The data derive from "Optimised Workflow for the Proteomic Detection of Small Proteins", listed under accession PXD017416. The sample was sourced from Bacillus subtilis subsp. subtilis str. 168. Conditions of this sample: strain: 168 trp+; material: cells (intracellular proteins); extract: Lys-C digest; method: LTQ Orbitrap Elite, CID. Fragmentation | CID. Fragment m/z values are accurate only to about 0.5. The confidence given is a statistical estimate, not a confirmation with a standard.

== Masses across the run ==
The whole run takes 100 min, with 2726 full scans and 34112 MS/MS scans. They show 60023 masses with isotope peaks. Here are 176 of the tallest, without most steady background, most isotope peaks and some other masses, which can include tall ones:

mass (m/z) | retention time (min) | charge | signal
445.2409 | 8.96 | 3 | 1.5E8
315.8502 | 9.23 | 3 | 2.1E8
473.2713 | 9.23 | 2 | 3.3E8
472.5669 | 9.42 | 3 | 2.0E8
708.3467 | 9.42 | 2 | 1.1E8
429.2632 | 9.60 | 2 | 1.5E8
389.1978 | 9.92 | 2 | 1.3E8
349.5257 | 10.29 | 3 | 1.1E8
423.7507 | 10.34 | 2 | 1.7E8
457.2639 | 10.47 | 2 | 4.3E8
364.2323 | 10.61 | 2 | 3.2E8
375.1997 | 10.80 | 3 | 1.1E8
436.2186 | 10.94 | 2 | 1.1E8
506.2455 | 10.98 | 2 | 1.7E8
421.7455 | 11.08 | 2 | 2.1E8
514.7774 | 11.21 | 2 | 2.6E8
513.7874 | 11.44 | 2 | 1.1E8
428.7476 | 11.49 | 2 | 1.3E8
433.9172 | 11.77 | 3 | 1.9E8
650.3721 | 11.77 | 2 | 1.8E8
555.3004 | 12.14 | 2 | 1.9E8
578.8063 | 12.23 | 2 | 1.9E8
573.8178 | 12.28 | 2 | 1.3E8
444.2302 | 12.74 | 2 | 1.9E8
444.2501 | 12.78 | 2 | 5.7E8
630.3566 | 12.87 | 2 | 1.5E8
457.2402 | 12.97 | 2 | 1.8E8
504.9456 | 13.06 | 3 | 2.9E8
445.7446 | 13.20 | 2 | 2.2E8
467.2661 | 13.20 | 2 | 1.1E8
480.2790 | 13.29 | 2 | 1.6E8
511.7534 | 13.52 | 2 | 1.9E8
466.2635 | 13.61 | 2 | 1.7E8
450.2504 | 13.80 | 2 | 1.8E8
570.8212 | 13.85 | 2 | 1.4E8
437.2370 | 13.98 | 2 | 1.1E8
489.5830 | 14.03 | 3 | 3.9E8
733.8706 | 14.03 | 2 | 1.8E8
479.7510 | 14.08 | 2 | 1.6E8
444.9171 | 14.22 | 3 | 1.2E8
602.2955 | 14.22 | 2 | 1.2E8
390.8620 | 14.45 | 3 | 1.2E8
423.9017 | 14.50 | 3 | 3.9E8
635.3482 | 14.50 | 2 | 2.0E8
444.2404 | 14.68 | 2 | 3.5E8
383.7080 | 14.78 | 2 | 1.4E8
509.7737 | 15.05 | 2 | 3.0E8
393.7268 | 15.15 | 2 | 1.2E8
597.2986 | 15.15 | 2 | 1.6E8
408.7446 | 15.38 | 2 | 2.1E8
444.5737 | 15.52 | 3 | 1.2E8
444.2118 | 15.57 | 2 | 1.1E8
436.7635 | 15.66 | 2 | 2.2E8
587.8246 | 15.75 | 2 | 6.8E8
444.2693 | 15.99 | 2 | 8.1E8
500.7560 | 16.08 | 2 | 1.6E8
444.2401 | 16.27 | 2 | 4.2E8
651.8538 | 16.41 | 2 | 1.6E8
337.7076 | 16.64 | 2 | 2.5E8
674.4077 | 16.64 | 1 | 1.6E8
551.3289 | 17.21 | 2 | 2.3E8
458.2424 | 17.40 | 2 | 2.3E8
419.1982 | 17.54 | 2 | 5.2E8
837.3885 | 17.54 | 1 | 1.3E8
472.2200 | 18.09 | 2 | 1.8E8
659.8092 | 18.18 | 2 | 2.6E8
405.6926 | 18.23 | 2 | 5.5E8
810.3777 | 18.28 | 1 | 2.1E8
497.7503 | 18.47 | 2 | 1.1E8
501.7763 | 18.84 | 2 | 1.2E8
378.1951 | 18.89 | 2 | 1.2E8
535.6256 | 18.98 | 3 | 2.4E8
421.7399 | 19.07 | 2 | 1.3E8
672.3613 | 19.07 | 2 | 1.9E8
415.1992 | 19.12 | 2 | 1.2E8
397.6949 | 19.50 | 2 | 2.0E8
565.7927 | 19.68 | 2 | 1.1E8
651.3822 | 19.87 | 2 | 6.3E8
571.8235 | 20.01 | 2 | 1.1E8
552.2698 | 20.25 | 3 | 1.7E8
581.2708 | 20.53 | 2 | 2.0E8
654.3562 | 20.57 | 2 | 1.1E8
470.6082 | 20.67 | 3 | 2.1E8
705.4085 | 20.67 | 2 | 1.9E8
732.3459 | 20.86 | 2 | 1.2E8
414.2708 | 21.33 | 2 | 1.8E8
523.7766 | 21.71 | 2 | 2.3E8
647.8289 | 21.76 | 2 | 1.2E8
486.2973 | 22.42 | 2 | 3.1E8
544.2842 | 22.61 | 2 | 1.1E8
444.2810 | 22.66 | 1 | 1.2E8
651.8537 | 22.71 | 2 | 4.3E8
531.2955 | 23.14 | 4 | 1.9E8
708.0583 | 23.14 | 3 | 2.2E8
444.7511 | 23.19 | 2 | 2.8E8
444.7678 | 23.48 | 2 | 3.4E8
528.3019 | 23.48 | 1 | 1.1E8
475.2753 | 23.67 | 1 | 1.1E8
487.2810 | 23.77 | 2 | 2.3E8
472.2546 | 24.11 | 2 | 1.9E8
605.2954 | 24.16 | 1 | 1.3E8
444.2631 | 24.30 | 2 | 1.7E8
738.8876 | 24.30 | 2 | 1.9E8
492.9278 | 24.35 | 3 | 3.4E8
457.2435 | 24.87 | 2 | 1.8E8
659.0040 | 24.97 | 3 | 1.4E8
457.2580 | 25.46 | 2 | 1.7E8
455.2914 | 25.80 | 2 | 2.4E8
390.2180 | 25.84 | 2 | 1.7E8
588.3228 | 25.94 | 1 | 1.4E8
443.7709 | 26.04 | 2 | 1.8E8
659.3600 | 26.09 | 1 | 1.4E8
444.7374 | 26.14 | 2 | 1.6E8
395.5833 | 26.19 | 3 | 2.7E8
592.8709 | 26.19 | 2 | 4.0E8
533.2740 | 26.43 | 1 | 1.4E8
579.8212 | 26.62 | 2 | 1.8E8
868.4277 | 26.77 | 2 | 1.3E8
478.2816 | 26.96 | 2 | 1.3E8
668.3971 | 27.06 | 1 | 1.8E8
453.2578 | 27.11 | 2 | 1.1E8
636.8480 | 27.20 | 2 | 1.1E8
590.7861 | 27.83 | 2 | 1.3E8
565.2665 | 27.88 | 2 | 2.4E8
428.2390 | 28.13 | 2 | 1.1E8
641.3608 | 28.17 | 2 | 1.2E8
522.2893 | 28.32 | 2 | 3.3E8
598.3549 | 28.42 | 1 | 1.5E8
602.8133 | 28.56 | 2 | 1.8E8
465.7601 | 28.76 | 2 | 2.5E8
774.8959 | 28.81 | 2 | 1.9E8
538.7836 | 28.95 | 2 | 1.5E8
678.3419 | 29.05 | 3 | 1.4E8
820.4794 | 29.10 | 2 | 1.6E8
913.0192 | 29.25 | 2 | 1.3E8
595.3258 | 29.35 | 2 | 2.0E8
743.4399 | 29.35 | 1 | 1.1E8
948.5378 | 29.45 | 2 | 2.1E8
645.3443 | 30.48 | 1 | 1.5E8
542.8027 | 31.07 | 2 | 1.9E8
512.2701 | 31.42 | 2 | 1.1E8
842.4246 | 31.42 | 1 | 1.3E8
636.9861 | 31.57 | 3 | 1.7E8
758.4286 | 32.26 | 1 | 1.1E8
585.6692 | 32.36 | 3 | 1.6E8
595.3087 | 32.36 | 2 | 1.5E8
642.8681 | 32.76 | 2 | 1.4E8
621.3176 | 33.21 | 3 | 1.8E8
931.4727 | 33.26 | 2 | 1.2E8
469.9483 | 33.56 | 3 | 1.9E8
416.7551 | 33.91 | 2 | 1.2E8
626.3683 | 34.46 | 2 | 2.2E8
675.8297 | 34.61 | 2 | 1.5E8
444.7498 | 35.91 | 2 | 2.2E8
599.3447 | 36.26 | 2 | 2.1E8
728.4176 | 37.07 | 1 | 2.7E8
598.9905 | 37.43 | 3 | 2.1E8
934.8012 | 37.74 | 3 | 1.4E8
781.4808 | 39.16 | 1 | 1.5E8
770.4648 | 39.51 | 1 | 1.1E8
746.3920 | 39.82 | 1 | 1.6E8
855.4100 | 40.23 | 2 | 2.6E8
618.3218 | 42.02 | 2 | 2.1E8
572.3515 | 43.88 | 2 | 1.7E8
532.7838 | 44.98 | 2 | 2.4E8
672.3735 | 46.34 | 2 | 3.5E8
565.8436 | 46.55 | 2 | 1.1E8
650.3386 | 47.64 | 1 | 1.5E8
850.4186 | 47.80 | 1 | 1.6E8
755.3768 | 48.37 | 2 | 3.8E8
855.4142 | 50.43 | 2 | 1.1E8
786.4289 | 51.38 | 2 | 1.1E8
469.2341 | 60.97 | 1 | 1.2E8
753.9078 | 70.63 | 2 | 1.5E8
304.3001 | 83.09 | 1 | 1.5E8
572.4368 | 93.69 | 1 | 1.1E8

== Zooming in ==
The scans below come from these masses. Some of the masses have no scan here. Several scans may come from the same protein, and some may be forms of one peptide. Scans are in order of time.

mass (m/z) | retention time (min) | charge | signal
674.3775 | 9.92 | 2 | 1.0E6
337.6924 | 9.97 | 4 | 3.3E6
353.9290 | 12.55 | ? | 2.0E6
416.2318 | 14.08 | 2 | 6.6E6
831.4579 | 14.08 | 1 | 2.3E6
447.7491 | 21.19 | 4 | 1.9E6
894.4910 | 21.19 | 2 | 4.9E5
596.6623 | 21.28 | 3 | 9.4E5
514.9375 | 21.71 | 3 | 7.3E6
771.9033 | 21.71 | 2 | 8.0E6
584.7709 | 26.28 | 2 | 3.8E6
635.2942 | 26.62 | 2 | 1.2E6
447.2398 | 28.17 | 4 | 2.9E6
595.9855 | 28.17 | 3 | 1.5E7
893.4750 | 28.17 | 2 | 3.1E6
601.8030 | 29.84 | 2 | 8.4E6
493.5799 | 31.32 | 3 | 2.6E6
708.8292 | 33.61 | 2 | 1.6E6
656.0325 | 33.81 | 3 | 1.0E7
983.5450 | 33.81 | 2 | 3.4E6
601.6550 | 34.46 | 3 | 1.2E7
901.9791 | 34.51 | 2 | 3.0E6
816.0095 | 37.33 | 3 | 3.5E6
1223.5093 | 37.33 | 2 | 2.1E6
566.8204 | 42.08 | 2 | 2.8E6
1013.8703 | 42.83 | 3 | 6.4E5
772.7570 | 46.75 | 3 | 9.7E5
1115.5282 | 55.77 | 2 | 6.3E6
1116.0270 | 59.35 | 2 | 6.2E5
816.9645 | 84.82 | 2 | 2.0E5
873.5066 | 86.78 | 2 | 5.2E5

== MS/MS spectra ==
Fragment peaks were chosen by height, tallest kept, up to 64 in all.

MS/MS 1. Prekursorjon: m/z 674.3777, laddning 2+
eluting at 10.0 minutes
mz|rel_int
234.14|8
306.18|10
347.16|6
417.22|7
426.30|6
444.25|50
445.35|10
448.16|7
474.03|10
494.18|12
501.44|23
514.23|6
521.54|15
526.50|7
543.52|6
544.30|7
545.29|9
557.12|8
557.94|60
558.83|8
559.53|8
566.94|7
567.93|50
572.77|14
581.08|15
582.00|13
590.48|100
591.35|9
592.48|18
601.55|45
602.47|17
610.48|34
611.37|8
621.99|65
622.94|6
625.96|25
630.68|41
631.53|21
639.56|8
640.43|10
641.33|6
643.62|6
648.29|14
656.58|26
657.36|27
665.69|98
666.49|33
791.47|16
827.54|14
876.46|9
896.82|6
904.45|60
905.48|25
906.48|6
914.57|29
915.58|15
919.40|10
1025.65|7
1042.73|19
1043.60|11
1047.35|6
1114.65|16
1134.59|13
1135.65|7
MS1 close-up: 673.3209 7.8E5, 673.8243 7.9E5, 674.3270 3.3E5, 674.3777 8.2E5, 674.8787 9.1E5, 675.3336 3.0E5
Peak annotations:
mz,ion
234.14,y2 +SK
347.16,y3 +L
444.25,y4 +P
827.54,y7 +NRL
914.57,y8 +S
1042.73,y9 +Q
590.48,y10²⁺ +H
625.96,y11²⁺ +A
306.18,b3 +PAH
791.47,b7
904.45,b8 +L
501.44,b9²⁺ +P
1114.65,b10 +L
557.94,b10²⁺
601.55,b11²⁺ +S
426.30,y4-H2O
1025.65,y9-NH3
417.22,b4-NH3
665.69,parent-H2O²⁺
445.35,y4 iso1
905.48,b8 iso1
915.58,y8 iso1
1043.60,y9 iso1
Proposed peptide: PAHQSNRLPLSK
Confidence: high

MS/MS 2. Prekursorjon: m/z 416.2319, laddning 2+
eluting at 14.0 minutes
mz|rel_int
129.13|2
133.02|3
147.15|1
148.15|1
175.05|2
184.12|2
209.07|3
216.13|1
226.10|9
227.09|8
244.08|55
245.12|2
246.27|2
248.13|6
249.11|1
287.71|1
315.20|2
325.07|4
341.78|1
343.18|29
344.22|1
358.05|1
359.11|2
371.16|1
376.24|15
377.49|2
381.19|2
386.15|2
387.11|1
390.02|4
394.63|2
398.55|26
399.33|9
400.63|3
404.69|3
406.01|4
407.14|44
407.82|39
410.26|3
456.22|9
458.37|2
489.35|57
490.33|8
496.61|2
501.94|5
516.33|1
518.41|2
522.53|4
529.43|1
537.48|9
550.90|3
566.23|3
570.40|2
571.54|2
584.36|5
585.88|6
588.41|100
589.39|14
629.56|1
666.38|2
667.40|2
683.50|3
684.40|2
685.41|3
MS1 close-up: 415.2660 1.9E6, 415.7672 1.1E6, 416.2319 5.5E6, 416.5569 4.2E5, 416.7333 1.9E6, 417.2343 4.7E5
Peak annotations:
mz,ion
248.13,y2 +TK
376.24,y3 +Q
489.35,y4 +L
588.41,y5 +V
244.08,b2 +DQ
343.18,b3 +V
456.22,b4 +L
584.36,b5 +Q
685.41,b6 +T
226.10,b2-H2O
325.07,b3-H2O
566.23,b5-H2O
667.40,b6-H2O
407.14,parent-H2O²⁺
490.33,y4 iso1
589.39,y5 iso1
Proposed peptide: DQVLQTK
Confidence: high

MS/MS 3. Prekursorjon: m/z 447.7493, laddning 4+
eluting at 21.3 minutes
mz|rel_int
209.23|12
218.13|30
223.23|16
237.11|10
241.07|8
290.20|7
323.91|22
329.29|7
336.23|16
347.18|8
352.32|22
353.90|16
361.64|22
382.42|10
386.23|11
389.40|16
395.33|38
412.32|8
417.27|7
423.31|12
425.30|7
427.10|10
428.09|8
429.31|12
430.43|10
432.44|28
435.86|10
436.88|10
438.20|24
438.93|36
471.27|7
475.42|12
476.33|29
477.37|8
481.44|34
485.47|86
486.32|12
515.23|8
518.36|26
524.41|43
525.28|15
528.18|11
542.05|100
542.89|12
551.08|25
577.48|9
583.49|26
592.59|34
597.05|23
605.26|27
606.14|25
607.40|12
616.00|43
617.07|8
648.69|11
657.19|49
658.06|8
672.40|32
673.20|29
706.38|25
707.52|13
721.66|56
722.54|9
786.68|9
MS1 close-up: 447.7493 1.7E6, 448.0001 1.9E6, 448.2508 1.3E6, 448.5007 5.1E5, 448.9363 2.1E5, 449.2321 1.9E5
Peak annotations:
mz,ion
218.13,y2 +AK
347.18,y3 +E
476.33,y4 +E
605.26,y5 +E
706.38,y6 +T
616.00,y11²⁺
672.40,y12²⁺ +L
237.11,b2 +HV
223.23,b4²⁺ +AH
485.47,b9²⁺
542.05,b10²⁺ +I
592.59,b11²⁺ +T
395.33,b11³⁺
657.19,b12²⁺ +E
721.66,b13²⁺ +E
481.44,b13³⁺
524.41,b14³⁺ +E
329.29,y3-H2O
290.20,b3-H2O
209.23,a2
417.27,a4
477.37,y4 iso1
707.52,y6 iso1
Proposed peptide: HVAHLARLAITEEEAK
Confidence: high

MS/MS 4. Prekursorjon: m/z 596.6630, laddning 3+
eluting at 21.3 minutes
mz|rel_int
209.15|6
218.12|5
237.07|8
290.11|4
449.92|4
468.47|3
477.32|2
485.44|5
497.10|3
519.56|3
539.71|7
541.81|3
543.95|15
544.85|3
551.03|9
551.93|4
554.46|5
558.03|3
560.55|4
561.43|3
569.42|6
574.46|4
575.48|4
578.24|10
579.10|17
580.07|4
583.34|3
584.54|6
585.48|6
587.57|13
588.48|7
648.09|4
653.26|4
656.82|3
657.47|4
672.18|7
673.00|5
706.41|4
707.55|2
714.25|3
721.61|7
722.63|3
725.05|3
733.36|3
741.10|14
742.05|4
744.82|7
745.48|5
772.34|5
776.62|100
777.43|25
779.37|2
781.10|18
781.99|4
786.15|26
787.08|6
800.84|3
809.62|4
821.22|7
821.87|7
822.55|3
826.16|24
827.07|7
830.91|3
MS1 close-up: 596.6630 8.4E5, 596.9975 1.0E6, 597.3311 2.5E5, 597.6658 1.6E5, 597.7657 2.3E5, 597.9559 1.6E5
The same neutral mass as scan 3, in a different charge state and at about the same time. Shared peaks include that scan's b2, y2 and y6.
Peak annotations:
mz,ion
218.12,y2 +AK
706.41,y6
741.10,y13²⁺
776.62,y14²⁺ +A
826.16,y15²⁺ +V
551.03,y15³⁺
237.07,b2 +HV
786.15,b14²⁺
209.15,a2
707.55,y6 iso1
Proposed peptide: HVAHLARLAITEEEAK
Confidence: high

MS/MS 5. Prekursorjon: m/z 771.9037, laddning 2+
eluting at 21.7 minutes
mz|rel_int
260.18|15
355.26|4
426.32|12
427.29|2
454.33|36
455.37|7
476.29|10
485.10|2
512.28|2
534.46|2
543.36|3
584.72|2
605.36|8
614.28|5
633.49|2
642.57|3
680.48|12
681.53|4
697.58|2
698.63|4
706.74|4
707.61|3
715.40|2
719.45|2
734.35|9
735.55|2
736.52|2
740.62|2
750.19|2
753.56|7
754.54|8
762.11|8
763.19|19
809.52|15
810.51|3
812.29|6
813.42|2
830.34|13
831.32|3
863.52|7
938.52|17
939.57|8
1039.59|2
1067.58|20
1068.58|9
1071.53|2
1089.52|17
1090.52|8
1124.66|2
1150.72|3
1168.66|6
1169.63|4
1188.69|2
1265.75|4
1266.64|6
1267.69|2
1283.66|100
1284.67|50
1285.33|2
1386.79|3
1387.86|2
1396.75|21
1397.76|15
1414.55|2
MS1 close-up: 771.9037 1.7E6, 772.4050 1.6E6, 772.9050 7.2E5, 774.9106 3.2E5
Peak annotations:
mz,ion
260.18,y2 +IK
476.29,y4 +TD
605.36,y5 +E
734.35,y6 +E
863.52,y7 +E
1089.52,y9 +PE
1188.69,y10 +V
1386.79,y12 +VV
355.26,b3 +RVV
454.33,b4 +V
680.48,b6 +PE
809.52,b7 +E
938.52,b8 +E
1067.58,b9 +E
1168.66,b10 +T
1283.66,b11 +D
1396.75,b12 +I
1071.53,y9-H2O
534.46,b5-NH3
1150.72,b10-H2O
1265.75,b11-H2O
1266.64,b11-NH3
426.32,a4
1039.59,a9
763.19,parent-H2O²⁺
455.37,b4 iso1
681.53,b6 iso1
810.51,b7 iso1
939.57,b8 iso1
1068.58,b9 iso1
1090.52,y9 iso1
1169.63,b10 iso1
1267.69,b11-NH3 iso1
1284.67,b11 iso1
1387.86,y12 iso1
1397.76,b12 iso1
Proposed peptide: RVVVPEEEETDIK
Confidence: high

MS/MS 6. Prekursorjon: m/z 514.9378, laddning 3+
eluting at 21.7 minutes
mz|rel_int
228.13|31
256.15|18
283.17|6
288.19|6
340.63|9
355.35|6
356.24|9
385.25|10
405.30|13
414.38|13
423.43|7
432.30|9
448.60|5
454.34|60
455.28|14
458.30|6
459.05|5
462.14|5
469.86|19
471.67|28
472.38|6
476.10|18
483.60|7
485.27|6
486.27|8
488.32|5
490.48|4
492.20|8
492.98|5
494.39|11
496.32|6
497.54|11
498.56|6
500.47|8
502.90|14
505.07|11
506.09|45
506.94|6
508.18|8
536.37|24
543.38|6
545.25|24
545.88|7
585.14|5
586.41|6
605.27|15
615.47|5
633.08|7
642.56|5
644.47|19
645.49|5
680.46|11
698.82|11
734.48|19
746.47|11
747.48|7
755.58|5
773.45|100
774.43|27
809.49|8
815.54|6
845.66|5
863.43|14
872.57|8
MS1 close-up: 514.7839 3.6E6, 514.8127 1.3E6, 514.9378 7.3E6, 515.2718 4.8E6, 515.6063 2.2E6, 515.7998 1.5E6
Same neutral mass as scan 5, in a different charge state and at about the same time. Shared peaks include scan 5's b3, b4, b6, b7, y5, y6 and y7.
Peak annotations:
mz,ion
605.27,y5
734.48,y6 +E
863.43,y7 +E
432.30,y7²⁺
545.25,y9²⁺ +PE
644.47,y11²⁺ +VV
256.15,b2 +RV
355.35,b3 +V
454.34,b4 +V
680.46,b6 +PE
340.63,b6²⁺
809.49,b7 +E
405.30,b7²⁺
469.86,b8²⁺ +E
698.82,b12²⁺
458.30,y4-H2O
536.37,y9-H2O²⁺
228.13,a2 or b4²⁺
455.28,b4 iso1
Proposed peptide: RVVVPEEEETDIK
Confidence: high

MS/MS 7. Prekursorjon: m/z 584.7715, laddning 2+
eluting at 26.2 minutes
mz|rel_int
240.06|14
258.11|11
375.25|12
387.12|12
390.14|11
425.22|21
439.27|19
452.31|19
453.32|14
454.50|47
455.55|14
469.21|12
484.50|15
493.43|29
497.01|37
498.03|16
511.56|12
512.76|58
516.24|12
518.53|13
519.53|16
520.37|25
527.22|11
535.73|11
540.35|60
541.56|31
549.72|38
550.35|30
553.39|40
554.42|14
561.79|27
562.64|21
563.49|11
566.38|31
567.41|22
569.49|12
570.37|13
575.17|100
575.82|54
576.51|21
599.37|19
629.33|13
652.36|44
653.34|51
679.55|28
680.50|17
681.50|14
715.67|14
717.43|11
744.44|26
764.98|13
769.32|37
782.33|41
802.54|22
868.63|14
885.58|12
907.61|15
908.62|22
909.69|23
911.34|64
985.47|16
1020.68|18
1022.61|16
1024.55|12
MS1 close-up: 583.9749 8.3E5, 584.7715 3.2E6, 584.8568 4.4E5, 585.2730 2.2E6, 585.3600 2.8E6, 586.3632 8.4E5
Peak annotations:
mz,ion
425.22,y3 +YDK
540.35,y4 +D
653.34,y5 +I
782.33,y6 +E
911.34,y7 +E
1024.55,y8 +I
512.76,y8²⁺
258.11,b3 +GSI
387.12,b4 +E
516.24,b5 +E
629.33,b6 +I
744.44,b7 +D
907.61,b8 +Y
1022.61,b9 +D
240.06,b3-H2O
575.82,parent-H2O²⁺
Proposed peptide: GSIEEIDYDK
Confidence: high

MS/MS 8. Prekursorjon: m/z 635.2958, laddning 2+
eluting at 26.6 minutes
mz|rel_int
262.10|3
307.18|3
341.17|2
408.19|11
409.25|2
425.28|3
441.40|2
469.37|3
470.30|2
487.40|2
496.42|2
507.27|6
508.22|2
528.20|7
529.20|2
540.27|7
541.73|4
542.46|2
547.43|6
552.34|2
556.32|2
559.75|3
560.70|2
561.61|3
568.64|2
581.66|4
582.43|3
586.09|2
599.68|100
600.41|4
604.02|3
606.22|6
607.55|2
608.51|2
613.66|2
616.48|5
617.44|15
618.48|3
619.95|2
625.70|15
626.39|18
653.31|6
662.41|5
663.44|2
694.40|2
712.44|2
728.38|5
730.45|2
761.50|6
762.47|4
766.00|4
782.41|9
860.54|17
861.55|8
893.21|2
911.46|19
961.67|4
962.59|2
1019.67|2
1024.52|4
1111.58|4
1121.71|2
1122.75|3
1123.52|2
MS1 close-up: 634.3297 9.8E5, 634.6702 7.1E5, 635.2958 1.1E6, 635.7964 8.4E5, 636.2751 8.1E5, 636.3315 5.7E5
Against scan 7, the neutral mass is about 101.05 Da heavier. Recurring here: scan 7's y3, y4, y5, y6, y7 and y8. Moved by the same mass: that scan's b5 to 617.44 (b6 here), b6 to 730.45 (b7 here).
Peak annotations:
mz,ion
262.10,y2 +DK
425.28,y3 +Y
540.27,y4 +D
653.31,y5 +I
782.41,y6 +E
911.46,y7 +E
1024.52,y8 +I
1111.58,y9 +S
617.44,b6
730.45,b7 +I
408.19,y3-NH3
712.44,b7-H2O
626.39,parent-H2O²⁺
409.25,y3-NH3 iso1
618.48,b6 iso1
Proposed peptide: TGSIEEIDYDK
Confidence: high

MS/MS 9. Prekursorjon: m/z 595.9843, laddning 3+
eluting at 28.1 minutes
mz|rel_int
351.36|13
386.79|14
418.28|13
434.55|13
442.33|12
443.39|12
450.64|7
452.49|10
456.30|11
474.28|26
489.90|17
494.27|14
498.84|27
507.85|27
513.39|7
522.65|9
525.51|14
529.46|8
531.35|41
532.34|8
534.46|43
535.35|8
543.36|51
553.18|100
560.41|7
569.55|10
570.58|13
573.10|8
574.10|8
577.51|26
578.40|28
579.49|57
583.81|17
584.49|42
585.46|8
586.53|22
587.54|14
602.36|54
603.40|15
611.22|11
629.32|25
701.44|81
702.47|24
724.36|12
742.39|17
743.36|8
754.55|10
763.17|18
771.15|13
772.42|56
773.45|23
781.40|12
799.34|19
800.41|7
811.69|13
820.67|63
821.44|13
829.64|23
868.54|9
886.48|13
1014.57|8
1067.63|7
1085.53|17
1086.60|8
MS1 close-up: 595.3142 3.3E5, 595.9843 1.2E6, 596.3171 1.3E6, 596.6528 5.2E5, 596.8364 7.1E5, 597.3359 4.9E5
Peak annotations:
mz,ion
418.28,y3 +RDK
531.35,y4 +L
602.36,y5 +A
701.44,y6 +V
351.36,y6²⁺
450.64,y8²⁺ +QA
494.27,y9²⁺ +S
579.49,y11²⁺ +LG
553.18,y15³⁺
629.32,b5
742.39,b6 +L
799.34,b7 +G
886.48,b8 +S
1014.57,b9 +Q
507.85,b9²⁺
1085.53,b10 +A
543.36,b10²⁺
763.17,b14²⁺
820.67,b15²⁺ +D
513.39,y4-H2O
724.36,b6-H2O
781.40,b7-H2O
1067.63,b10-H2O
534.46,b10-H2O²⁺
583.81,b11-H2O²⁺
386.79,y7²⁺ or y11³⁺
772.42,y7 or y14²⁺
532.34,y4 iso1
603.40,y5 iso1
702.47,y6 iso1
743.36,b6 iso1
800.41,b7 iso1
1086.60,b10 iso1
Proposed peptide: ELRDDLGSQAVALRDK
Confidence: high

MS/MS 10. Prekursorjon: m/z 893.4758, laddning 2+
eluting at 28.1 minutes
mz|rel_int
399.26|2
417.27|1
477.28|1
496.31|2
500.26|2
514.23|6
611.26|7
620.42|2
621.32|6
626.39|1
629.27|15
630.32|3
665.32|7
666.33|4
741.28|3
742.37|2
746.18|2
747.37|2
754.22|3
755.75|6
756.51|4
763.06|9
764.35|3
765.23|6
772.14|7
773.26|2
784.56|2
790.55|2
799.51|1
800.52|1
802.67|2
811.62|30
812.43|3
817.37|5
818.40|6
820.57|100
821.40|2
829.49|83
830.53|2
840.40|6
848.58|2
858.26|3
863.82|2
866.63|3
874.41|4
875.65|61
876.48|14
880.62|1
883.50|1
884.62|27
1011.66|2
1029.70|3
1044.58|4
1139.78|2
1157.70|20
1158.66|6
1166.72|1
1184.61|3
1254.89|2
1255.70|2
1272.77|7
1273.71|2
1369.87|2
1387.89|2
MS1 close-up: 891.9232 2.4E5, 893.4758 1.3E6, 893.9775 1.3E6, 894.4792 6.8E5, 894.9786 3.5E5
The same neutral mass as scan 9, in a different charge state and at about the same time. Recurring here: that scan's b5, b6, b14²⁺ and b15²⁺.
Peak annotations:
mz,ion
1044.58,y10
1157.70,y11 +L
1272.77,y12 +D
514.23,b4
629.27,b5 +D
742.37,b6 +L
1184.61,b11
763.06,b14²⁺ +ALR
820.57,b15²⁺ +D
611.26,b5-H2O
811.62,b15-H2O²⁺
884.62,parent-H2O²⁺
630.32,b5 iso1
1158.66,y11 iso1
1273.71,y12 iso1
Proposed peptide: ELRDDLGSQAVALRDK
Confidence: high

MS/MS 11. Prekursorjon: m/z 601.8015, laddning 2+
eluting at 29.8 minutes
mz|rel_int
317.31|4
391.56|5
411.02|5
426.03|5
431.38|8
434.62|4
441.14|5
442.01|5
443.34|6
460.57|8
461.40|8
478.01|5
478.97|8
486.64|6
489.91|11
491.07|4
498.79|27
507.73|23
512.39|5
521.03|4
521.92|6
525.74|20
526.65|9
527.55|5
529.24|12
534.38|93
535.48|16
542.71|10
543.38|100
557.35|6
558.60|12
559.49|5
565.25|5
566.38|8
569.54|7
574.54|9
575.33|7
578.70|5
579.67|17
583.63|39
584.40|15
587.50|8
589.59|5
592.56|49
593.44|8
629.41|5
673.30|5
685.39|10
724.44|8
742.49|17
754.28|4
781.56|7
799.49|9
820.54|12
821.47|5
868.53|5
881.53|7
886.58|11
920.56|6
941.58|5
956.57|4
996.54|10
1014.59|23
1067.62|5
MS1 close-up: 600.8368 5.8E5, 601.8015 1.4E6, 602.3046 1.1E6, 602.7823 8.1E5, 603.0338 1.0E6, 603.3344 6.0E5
Compared with scan 9, this peptide measures about 583.34 Da lighter. Shared peaks include that scan's b5, b6, b7, b8, b9 and b10²⁺.
Peak annotations:
mz,ion
317.31,y3 +QAV
461.40,y5 +GS
574.54,y6 +L
629.41,b5
742.49,b6 +L
799.49,b7 +G
886.58,b8 +S
1014.59,b9 +Q
543.38,b10²⁺ +A
443.34,y5-H2O
724.44,b6-H2O
781.56,b7-H2O
868.53,b8-H2O
996.54,b9-H2O
1067.62,b10-H2O
534.38,b10-H2O²⁺
592.56,parent-H2O²⁺
Proposed peptide: ELRDDLGSQAV
Confidence: high

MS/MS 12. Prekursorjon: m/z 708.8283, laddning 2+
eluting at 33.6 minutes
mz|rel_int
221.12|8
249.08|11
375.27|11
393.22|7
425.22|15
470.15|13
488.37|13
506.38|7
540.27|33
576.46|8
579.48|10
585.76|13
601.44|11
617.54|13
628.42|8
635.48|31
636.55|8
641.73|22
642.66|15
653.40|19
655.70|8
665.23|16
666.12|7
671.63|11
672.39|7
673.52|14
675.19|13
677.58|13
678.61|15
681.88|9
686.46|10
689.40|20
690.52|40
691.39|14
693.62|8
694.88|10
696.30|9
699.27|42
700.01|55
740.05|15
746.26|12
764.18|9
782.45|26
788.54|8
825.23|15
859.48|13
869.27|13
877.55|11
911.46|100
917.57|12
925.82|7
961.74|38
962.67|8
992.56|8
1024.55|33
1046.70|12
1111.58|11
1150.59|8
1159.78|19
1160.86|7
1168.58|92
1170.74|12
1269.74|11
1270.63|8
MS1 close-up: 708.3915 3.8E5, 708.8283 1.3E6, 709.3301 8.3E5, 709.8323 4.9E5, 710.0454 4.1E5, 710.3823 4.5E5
Against scan 8, this peptide measures about 147.07 Da heavier. The peaks in common include that scan's y3, y4, y5, y6, y7, y8 and y9. Moved by the same mass: that scan's b7 to 877.55 (b8 here).
Peak annotations:
mz,ion
425.22,y3 +YDK
540.27,y4 +D
653.40,y5 +I
782.45,y6 +E
911.46,y7 +E
1024.55,y8 +I
1111.58,y9 +S
1168.58,y10 +G
1269.74,y11 +T
249.08,b2 +FT
393.22,b4 +GS
506.38,b5 +I
877.55,b8 +EEI
992.56,b9 +D
1270.63,b11 +YD
1150.59,y10-H2O
375.27,b4-H2O
488.37,b5-H2O
859.48,b8-H2O
221.12,a2
635.48,y11²⁺ or b6
700.01,parent-H2O²⁺
Proposed peptide: FTGSIEEIDYDK
Confidence: high

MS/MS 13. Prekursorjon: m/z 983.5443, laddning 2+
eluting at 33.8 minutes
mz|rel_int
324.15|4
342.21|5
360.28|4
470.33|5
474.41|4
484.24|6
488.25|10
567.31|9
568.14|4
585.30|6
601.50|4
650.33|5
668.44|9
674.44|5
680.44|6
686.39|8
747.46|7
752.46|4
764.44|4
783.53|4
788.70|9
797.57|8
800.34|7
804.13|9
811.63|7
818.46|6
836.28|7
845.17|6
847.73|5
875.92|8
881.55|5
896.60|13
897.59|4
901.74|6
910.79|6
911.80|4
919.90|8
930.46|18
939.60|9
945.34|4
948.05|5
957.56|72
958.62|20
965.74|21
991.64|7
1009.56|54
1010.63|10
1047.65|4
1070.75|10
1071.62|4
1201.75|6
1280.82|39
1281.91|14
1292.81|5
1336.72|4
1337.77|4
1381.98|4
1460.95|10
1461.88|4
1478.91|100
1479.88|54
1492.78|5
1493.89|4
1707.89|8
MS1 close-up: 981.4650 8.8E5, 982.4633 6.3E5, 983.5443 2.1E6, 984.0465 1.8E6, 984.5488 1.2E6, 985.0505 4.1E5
Peak annotations:
mz,ion
474.41,y4
674.44,y6 +AE
957.56,y9 +PGE
1070.75,y10 +L
1280.82,y12 +PL
1381.98,y13 +T
1478.91,y14 +P
804.13,y15²⁺ +K
847.73,y16²⁺ +S
875.92,y17²⁺ +G
919.90,y18²⁺ +S
948.05,y19²⁺ +G
360.28,b5
488.25,b6 +K
585.30,b7 +P
686.39,b8 +T
783.53,b9 +P
896.60,b10 +L
1009.56,b11 +L
1292.81,b14 +PGE
1492.78,b16 +AE
797.57,b17²⁺ +T
939.60,y9-H2O
1460.95,y14-H2O
342.21,b5-H2O
470.33,b6-H2O
567.31,b7-H2O
668.44,b8-H2O
991.64,b11-H2O
788.70,b17-H2O²⁺
568.14,b7-H2O iso1
897.59,b10 iso1
958.62,y9 iso1
1010.63,b11 iso1
1071.62,y10 iso1
1281.91,y12 iso1
1479.88,y14 iso1
1493.89,b16 iso1
Proposed peptide: AGSGSKPTPLLPGEAETILK
Confidence: high

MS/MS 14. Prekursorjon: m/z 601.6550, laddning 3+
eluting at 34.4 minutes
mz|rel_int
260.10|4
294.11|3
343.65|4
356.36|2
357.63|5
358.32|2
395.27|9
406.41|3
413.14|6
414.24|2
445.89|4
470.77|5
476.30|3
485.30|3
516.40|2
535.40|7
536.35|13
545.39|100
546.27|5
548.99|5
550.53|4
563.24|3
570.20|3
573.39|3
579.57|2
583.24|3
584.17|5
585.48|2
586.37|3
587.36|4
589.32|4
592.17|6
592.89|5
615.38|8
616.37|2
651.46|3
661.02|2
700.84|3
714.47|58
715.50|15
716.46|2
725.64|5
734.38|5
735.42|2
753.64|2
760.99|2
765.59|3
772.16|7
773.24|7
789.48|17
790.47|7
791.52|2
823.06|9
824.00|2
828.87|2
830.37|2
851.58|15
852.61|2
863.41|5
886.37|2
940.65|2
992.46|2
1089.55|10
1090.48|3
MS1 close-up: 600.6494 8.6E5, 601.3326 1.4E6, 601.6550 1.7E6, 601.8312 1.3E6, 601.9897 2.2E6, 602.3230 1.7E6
Against scan 5, the neutral mass is about 260.15 Da heavier. Recurring here: that scan's y2, y4, y6, y7 and y9. Shifted by that mass: that scan's b3 to 615.38 (b5 here), b4 to 714.47 (b6 here), b6 to 940.65 (b8 here).
Peak annotations:
mz,ion
260.10,y2 +IK
476.30,y4 +TD
734.38,y6 +EE
863.41,y7 +E
992.46,y8 +E
1089.55,y9 +P
545.39,y9²⁺
516.40,b4
615.38,b5 +V
714.47,b6 +V
406.41,b7²⁺ +P
940.65,b8 +E
470.77,b8²⁺
535.40,b9²⁺ +E
536.35,y9-H2O²⁺
616.37,b5 iso1
715.50,b6 iso1
735.42,y6 iso1
1090.48,y9 iso1
Proposed peptide: IFRVVVPEEEETDIK
Confidence: high

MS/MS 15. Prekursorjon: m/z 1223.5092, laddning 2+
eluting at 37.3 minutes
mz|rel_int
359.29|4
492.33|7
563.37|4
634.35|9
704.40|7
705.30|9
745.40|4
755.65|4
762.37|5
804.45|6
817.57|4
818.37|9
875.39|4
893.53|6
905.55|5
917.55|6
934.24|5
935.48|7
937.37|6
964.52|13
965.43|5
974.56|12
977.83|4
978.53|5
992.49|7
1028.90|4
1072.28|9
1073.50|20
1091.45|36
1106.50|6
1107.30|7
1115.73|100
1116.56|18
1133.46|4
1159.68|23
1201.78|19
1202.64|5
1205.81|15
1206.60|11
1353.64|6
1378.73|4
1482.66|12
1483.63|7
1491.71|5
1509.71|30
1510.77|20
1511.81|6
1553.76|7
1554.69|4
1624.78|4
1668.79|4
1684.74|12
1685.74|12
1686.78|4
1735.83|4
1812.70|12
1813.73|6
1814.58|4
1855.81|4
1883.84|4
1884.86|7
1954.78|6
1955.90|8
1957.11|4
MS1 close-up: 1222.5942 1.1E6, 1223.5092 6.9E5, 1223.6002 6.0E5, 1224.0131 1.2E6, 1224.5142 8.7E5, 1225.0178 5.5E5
Peak annotations:
mz,ion
634.35,y6
762.37,y7 +Q
893.53,y8 +M
964.52,y9 +A
1378.73,y12 +REE
1509.71,y13 +M
1624.78,y14 +D
1072.28,y19²⁺
1115.73,y20²⁺ +S
937.37,b9
1353.64,b12 +MRE
1482.66,b13 +E
1553.76,b14 +A
1684.74,b15 +M
1812.70,b16 +Q
359.29,y3-H2O
745.40,y7-NH3
875.39,y8-H2O
1491.71,y13-H2O
1735.83,y15-NH3
1106.50,y20-H2O²⁺
804.45,b8-H2O
1855.81,a17
965.43,y9 iso1
1483.63,b13 iso1
1510.77,y13 iso1
1554.69,b14 iso1
1685.74,b15 iso1
1813.73,b16 iso1
Proposed peptide: TDSSTAMQDMREEAMQAADETK
Confidence: high

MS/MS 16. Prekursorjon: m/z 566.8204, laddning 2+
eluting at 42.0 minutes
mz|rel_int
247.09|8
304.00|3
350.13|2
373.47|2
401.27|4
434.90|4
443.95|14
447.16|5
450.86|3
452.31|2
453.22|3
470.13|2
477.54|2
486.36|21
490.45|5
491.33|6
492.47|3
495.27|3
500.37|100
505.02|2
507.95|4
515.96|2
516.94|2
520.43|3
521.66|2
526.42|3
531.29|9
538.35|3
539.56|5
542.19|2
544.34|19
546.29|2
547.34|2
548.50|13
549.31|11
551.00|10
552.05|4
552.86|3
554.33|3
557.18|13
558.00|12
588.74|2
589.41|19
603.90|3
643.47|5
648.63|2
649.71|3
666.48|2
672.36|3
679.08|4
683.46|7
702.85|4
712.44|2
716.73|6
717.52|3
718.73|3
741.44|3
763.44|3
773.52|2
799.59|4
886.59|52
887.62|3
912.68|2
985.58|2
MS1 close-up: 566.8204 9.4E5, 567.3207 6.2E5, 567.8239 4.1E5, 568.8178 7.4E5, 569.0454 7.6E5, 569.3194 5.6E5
Peak annotations:
mz,ion
247.09,y2 +LD
447.16,y4 +SI
544.34,y5 +P
643.47,y6 +V
799.59,y7 +R
912.68,y8 +I
490.45,b4
589.41,b5 +V
773.52,b7 +PS
886.59,b8 +I
443.95,b8²⁺
500.37,b9²⁺ +L
526.42,y5-H2O
887.62,b8 iso1
Proposed peptide: GYIRVPSILD
Confidence: high

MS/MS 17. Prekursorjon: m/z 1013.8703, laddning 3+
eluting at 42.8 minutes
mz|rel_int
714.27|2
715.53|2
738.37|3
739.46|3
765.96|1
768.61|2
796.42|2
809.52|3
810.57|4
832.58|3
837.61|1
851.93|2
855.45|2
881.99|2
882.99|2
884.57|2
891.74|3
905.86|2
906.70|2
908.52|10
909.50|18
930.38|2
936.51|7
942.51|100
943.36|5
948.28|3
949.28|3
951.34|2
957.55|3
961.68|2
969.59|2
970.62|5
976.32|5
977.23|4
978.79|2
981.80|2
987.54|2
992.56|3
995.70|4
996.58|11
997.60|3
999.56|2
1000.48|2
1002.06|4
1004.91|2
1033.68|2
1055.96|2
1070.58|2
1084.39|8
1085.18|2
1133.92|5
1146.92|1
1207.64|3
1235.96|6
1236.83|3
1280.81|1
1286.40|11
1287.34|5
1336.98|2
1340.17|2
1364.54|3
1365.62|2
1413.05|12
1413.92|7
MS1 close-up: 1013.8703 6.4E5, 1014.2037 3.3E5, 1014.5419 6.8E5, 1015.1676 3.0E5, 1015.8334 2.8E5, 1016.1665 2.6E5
Peak annotations:
mz,ion
957.55,y9
832.58,y15²⁺
948.28,y18²⁺ +SGS
1133.92,y23²⁺
1235.96,y25²⁺ +GF
1286.40,y26²⁺ +T
1413.05,y29²⁺ +PGV
942.51,y29³⁺
Proposed peptide: NTPGVTGFVGSAGSGSK[+57.0215]PTPLLPGEAETILK
Confidence: very low
Other possibilities: NTPGVTGFVGSAGSGSKPTPLLPGEAE[+57.0215]TILK (very low); NTPGVTGFVGSAGSGSKPTPLLPGE[+57.0215]AETILK (very low)
Positional isomers that this scan does not fully resolve.

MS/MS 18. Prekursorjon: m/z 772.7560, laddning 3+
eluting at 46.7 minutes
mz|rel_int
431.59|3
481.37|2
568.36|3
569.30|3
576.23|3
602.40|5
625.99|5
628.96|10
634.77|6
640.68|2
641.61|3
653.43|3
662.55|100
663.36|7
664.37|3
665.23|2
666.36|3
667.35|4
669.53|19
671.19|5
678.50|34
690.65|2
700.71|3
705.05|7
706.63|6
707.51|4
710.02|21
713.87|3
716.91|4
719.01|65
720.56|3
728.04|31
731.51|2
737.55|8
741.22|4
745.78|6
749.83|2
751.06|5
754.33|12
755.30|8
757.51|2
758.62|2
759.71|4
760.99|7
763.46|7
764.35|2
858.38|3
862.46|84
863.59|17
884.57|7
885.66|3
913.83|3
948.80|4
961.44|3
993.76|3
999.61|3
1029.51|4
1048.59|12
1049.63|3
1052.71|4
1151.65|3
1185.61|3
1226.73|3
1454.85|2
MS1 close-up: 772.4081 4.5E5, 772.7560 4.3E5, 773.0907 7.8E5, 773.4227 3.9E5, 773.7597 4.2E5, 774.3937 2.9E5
Peak annotations:
mz,ion
602.40,y5
862.46,y7 +PY
961.44,y8 +V
1048.59,y9 +S
716.91,y13²⁺
884.57,b8
678.50,b13²⁺
1454.85,b14 +V
728.04,b14²⁺
754.33,b7-NH3
669.53,b13-H2O²⁺
719.01,b14-H2O²⁺
863.59,y7 iso1
885.66,b8 iso1
1049.63,y9 iso1
Proposed peptide: ETGRLTLLPSTVSVPYPVC[+57.0215]VK
Confidence: fairly high

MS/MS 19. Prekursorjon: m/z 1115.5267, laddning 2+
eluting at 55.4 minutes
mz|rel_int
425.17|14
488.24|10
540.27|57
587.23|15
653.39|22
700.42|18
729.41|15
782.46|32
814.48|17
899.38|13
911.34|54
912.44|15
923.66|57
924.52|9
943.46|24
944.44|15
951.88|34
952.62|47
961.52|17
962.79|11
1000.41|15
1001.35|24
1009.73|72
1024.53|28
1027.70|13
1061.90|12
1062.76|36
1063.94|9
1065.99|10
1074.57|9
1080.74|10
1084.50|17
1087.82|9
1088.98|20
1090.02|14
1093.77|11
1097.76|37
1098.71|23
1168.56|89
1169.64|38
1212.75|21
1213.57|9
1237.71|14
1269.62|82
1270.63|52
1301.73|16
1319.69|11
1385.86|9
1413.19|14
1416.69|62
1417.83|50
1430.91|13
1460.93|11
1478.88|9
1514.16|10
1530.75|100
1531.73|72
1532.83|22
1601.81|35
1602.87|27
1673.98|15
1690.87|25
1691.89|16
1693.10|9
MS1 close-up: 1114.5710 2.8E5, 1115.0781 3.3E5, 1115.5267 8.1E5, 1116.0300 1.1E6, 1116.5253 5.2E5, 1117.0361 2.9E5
Against scan 12, the neutral mass is about 813.40 Da heavier. The peaks in common include scan 12's y3, y4, y5, y6, y7, y8, y10 and y11. Shifted by that mass: scan 12's b5 to 1319.69 (b13 here), b8 to 1690.87 (b16 here).
Peak annotations:
mz,ion
425.17,y3 +YDK
540.27,y4 +D
653.39,y5 +I
782.46,y6 +E
911.34,y7 +E
1024.53,y8 +I
1168.56,y10 +GS
1269.62,y11 +T
1416.69,y12 +F
1530.75,y13 +N
1601.81,y14 +A
923.66,y16²⁺ +PF
951.88,y17²⁺ +G
1009.73,y18²⁺ +D
1065.99,y19²⁺ +I
700.42,b7
814.48,b8 +N
961.52,b9 +F
1319.69,b13
1690.87,b16 +EEI
943.46,b9-H2O
1301.73,b13-H2O
912.44,y7 iso1
1169.64,y10 iso1
1270.63,y11 iso1
1417.83,y12 iso1
1531.73,y13 iso1
1602.87,y14 iso1
1691.89,b16 iso1
Proposed peptide: VIDGPFANFTGSIEEIDYDK
Confidence: high

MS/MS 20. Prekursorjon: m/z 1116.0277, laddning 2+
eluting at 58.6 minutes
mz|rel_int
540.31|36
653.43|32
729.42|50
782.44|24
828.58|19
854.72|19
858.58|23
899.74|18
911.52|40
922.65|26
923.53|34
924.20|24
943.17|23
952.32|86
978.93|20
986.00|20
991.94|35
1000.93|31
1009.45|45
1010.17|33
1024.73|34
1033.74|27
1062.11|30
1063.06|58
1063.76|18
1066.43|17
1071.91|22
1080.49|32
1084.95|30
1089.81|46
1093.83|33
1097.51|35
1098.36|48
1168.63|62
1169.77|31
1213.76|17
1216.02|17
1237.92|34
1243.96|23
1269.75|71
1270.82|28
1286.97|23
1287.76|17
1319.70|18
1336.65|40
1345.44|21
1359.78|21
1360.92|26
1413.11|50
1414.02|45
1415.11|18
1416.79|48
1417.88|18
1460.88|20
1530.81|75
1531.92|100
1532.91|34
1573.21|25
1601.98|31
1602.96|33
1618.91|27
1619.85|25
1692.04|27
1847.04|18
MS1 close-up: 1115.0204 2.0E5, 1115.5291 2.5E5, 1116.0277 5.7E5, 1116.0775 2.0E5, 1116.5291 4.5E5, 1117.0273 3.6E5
Peak annotations:
mz,ion
540.31,y4
653.43,y5 +I
782.44,y6 +E
911.52,y7 +E
1024.73,y8 +I
1168.63,y10 +GS
1269.75,y11 +T
1416.79,y12 +F
1530.81,y13 +N
1601.98,y14 +A
923.53,y16²⁺ +PF
952.32,y17²⁺ +G
1009.45,y18²⁺ +D
1066.43,y19²⁺ +I
1319.70,b13
943.17,y17-H2O²⁺
1169.77,y10 iso1
1270.82,y11 iso1
1417.88,y12 iso1
1602.96,y14 iso1
Proposed peptide: VIDGPFANFTGSIEEIDYDK isolated at M+1
Confidence: fairly high

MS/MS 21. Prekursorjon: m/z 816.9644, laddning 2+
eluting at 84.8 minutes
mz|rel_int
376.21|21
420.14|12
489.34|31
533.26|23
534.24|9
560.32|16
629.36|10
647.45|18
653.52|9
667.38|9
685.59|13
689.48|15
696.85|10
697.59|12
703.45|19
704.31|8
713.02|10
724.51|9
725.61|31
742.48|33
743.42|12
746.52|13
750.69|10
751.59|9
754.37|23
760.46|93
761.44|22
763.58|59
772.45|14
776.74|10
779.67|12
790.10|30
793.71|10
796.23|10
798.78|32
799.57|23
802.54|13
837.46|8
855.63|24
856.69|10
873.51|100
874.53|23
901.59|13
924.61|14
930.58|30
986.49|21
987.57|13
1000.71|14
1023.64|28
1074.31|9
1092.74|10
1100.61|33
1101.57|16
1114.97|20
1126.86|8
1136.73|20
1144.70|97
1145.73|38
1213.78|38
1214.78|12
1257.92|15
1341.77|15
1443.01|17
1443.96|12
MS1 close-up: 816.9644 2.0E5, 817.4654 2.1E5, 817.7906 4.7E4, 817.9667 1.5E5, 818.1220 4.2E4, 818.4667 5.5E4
Peak annotations:
mz,ion
420.14,y5
533.26,y6 +I
703.45,y8 +GI
873.51,y10 +IG
986.49,y11 +L
1144.70,y13 +GT
376.21,b3 +DFL
489.34,b4 +I
647.45,b6 +GT
930.58,b9 +LIG
1100.61,b11 +GI
1213.78,b12 +I
1341.77,b14 +GA
629.36,b6-H2O
742.48,b7-H2O
760.46,y9 or b7
534.24,y6 iso1
704.31,y8 iso1
743.42,b7-H2O iso1
874.53,y10 iso1
1101.57,b11 iso1
1145.73,y13 iso1
1214.78,b12 iso1
Proposed peptide: DFLIGTLIGGIIGATTA
Confidence: high

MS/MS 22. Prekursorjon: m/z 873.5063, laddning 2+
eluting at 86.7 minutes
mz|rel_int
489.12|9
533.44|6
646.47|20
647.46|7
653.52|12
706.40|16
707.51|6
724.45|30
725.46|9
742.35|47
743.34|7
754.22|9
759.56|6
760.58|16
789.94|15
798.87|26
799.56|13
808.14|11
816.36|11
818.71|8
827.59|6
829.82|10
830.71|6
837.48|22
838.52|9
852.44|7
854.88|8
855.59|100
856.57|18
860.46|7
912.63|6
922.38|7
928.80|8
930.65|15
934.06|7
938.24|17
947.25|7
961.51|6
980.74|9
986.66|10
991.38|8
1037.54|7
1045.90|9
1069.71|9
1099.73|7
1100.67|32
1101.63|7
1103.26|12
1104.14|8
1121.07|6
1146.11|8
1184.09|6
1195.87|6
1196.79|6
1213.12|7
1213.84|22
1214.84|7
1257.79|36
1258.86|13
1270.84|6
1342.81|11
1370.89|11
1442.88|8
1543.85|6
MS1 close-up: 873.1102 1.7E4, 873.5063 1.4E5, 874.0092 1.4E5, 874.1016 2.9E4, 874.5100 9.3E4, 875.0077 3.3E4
Relative to scan 21, the neutral mass is about 113.08 Da heavier. The peaks in common include scan 21's b6, b9, b11 and b12. Moved by the same mass: scan 21's y5 to 533.44 (y6 here), y6 to 646.47 (y7 here), y10 to 986.66 (y11 here), y11 to 1099.73 (y12 here), y13 to 1257.79 (y14 here).
Peak annotations:
mz,ion
533.44,y6
646.47,y7 +I
759.56,y8 +I
986.66,y11 +IGG
1099.73,y12 +L
1257.79,y14 +GT
1370.89,y15 +I
647.46,b6
760.58,b7 +L
930.65,b9 +IG
1100.67,b11 +GI
1213.84,b12 +I
1270.84,b13 +G
1442.88,b15 +AT
1543.85,b16 +T
742.35,b7-H2O
855.59,b8-H2O
912.63,b9-H2O
1195.87,b12-H2O
743.34,b7-H2O iso1
856.57,b8-H2O iso1
1101.63,b11 iso1
1214.84,b12 iso1
1258.86,y14 iso1
Proposed peptide: DFLIGTLIGGIIGATTAL
Confidence: high

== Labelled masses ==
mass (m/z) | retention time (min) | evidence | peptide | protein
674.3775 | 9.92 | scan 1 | PAHQSNRLPLSK | yodC
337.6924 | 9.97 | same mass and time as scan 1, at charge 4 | PAHQSNRLPLSK | yodC
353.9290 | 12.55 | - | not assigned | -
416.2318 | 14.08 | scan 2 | DQVLQTK | ytxH
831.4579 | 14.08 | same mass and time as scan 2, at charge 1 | DQVLQTK | ytxH
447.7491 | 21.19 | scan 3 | HVAHLARLAITEEEAK | gatC
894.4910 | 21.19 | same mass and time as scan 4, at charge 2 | HVAHLARLAITEEEAK | gatC
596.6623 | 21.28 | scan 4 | HVAHLARLAITEEEAK | gatC
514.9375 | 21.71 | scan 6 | RVVVPEEEETDIK | nusG
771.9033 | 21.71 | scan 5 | RVVVPEEEETDIK | nusG
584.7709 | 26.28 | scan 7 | GSIEEIDYDK | nusG
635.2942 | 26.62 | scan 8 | TGSIEEIDYDK | nusG
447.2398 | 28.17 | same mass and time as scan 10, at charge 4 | ELRDDLGSQAVALRDK | ytxH
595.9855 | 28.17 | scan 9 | ELRDDLGSQAVALRDK | ytxH
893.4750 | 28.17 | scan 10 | ELRDDLGSQAVALRDK | ytxH
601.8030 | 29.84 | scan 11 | ELRDDLGSQAV | ytxH
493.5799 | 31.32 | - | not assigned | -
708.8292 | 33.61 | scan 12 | FTGSIEEIDYDK | nusG
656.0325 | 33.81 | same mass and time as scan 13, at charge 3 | AGSGSKPTPLLPGEAETILK | nusG
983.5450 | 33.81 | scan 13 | AGSGSKPTPLLPGEAETILK | nusG
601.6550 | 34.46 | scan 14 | IFRVVVPEEEETDIK | nusG
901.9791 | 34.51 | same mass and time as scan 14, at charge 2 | IFRVVVPEEEETDIK | nusG
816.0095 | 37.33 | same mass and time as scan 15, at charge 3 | TDSSTAMQDMREEAMQAADETK | ytxH
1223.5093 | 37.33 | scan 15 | TDSSTAMQDMREEAMQAADETK | ytxH
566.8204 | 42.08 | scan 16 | GYIRVPSILD | gatC
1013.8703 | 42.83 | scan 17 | NTPGVTGFVGSAGSGSK[+57.0215]PTPLLPGEAETILK (only a guess) | nusG, if the peptide is right
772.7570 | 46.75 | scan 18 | ETGRLTLLPSTVSVPYPVC[+57.0215]VK | pgl
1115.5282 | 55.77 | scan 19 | VIDGPFANFTGSIEEIDYDK | nusG
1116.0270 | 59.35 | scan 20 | VIDGPFANFTGSIEEIDYDK isolated at M+1 | nusG
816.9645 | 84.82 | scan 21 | DFLIGTLIGGIIGATTA | ytxH
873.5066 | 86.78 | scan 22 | DFLIGTLIGGIIGATTAL | ytxH

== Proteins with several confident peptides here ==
- Scans 2, 9, 10, 11, 15, 21 and 22: 6 peptides of Uncharacterized protein YtxH (ytxH, P40780). These scans cover residues 10-27, 36-51 and 104-132 of its 151 residues.
- Scans 3, 4 and 16: 2 peptides of Glutamyl-tRNA(Gln) amidotransferase subunit C (gatC, O06492). These scans cover residues 11-26 and 87-96 of its 96 residues.
- Scans 5, 6, 7, 8, 12, 13, 14, 19 and 20: 7 peptides of Transcription termination/antitermination protein NusG (nusG, Q06795). These scans cover residues 35-49, 92-111 and 132-151 of its 177 residues. Scan 17 may belong here too.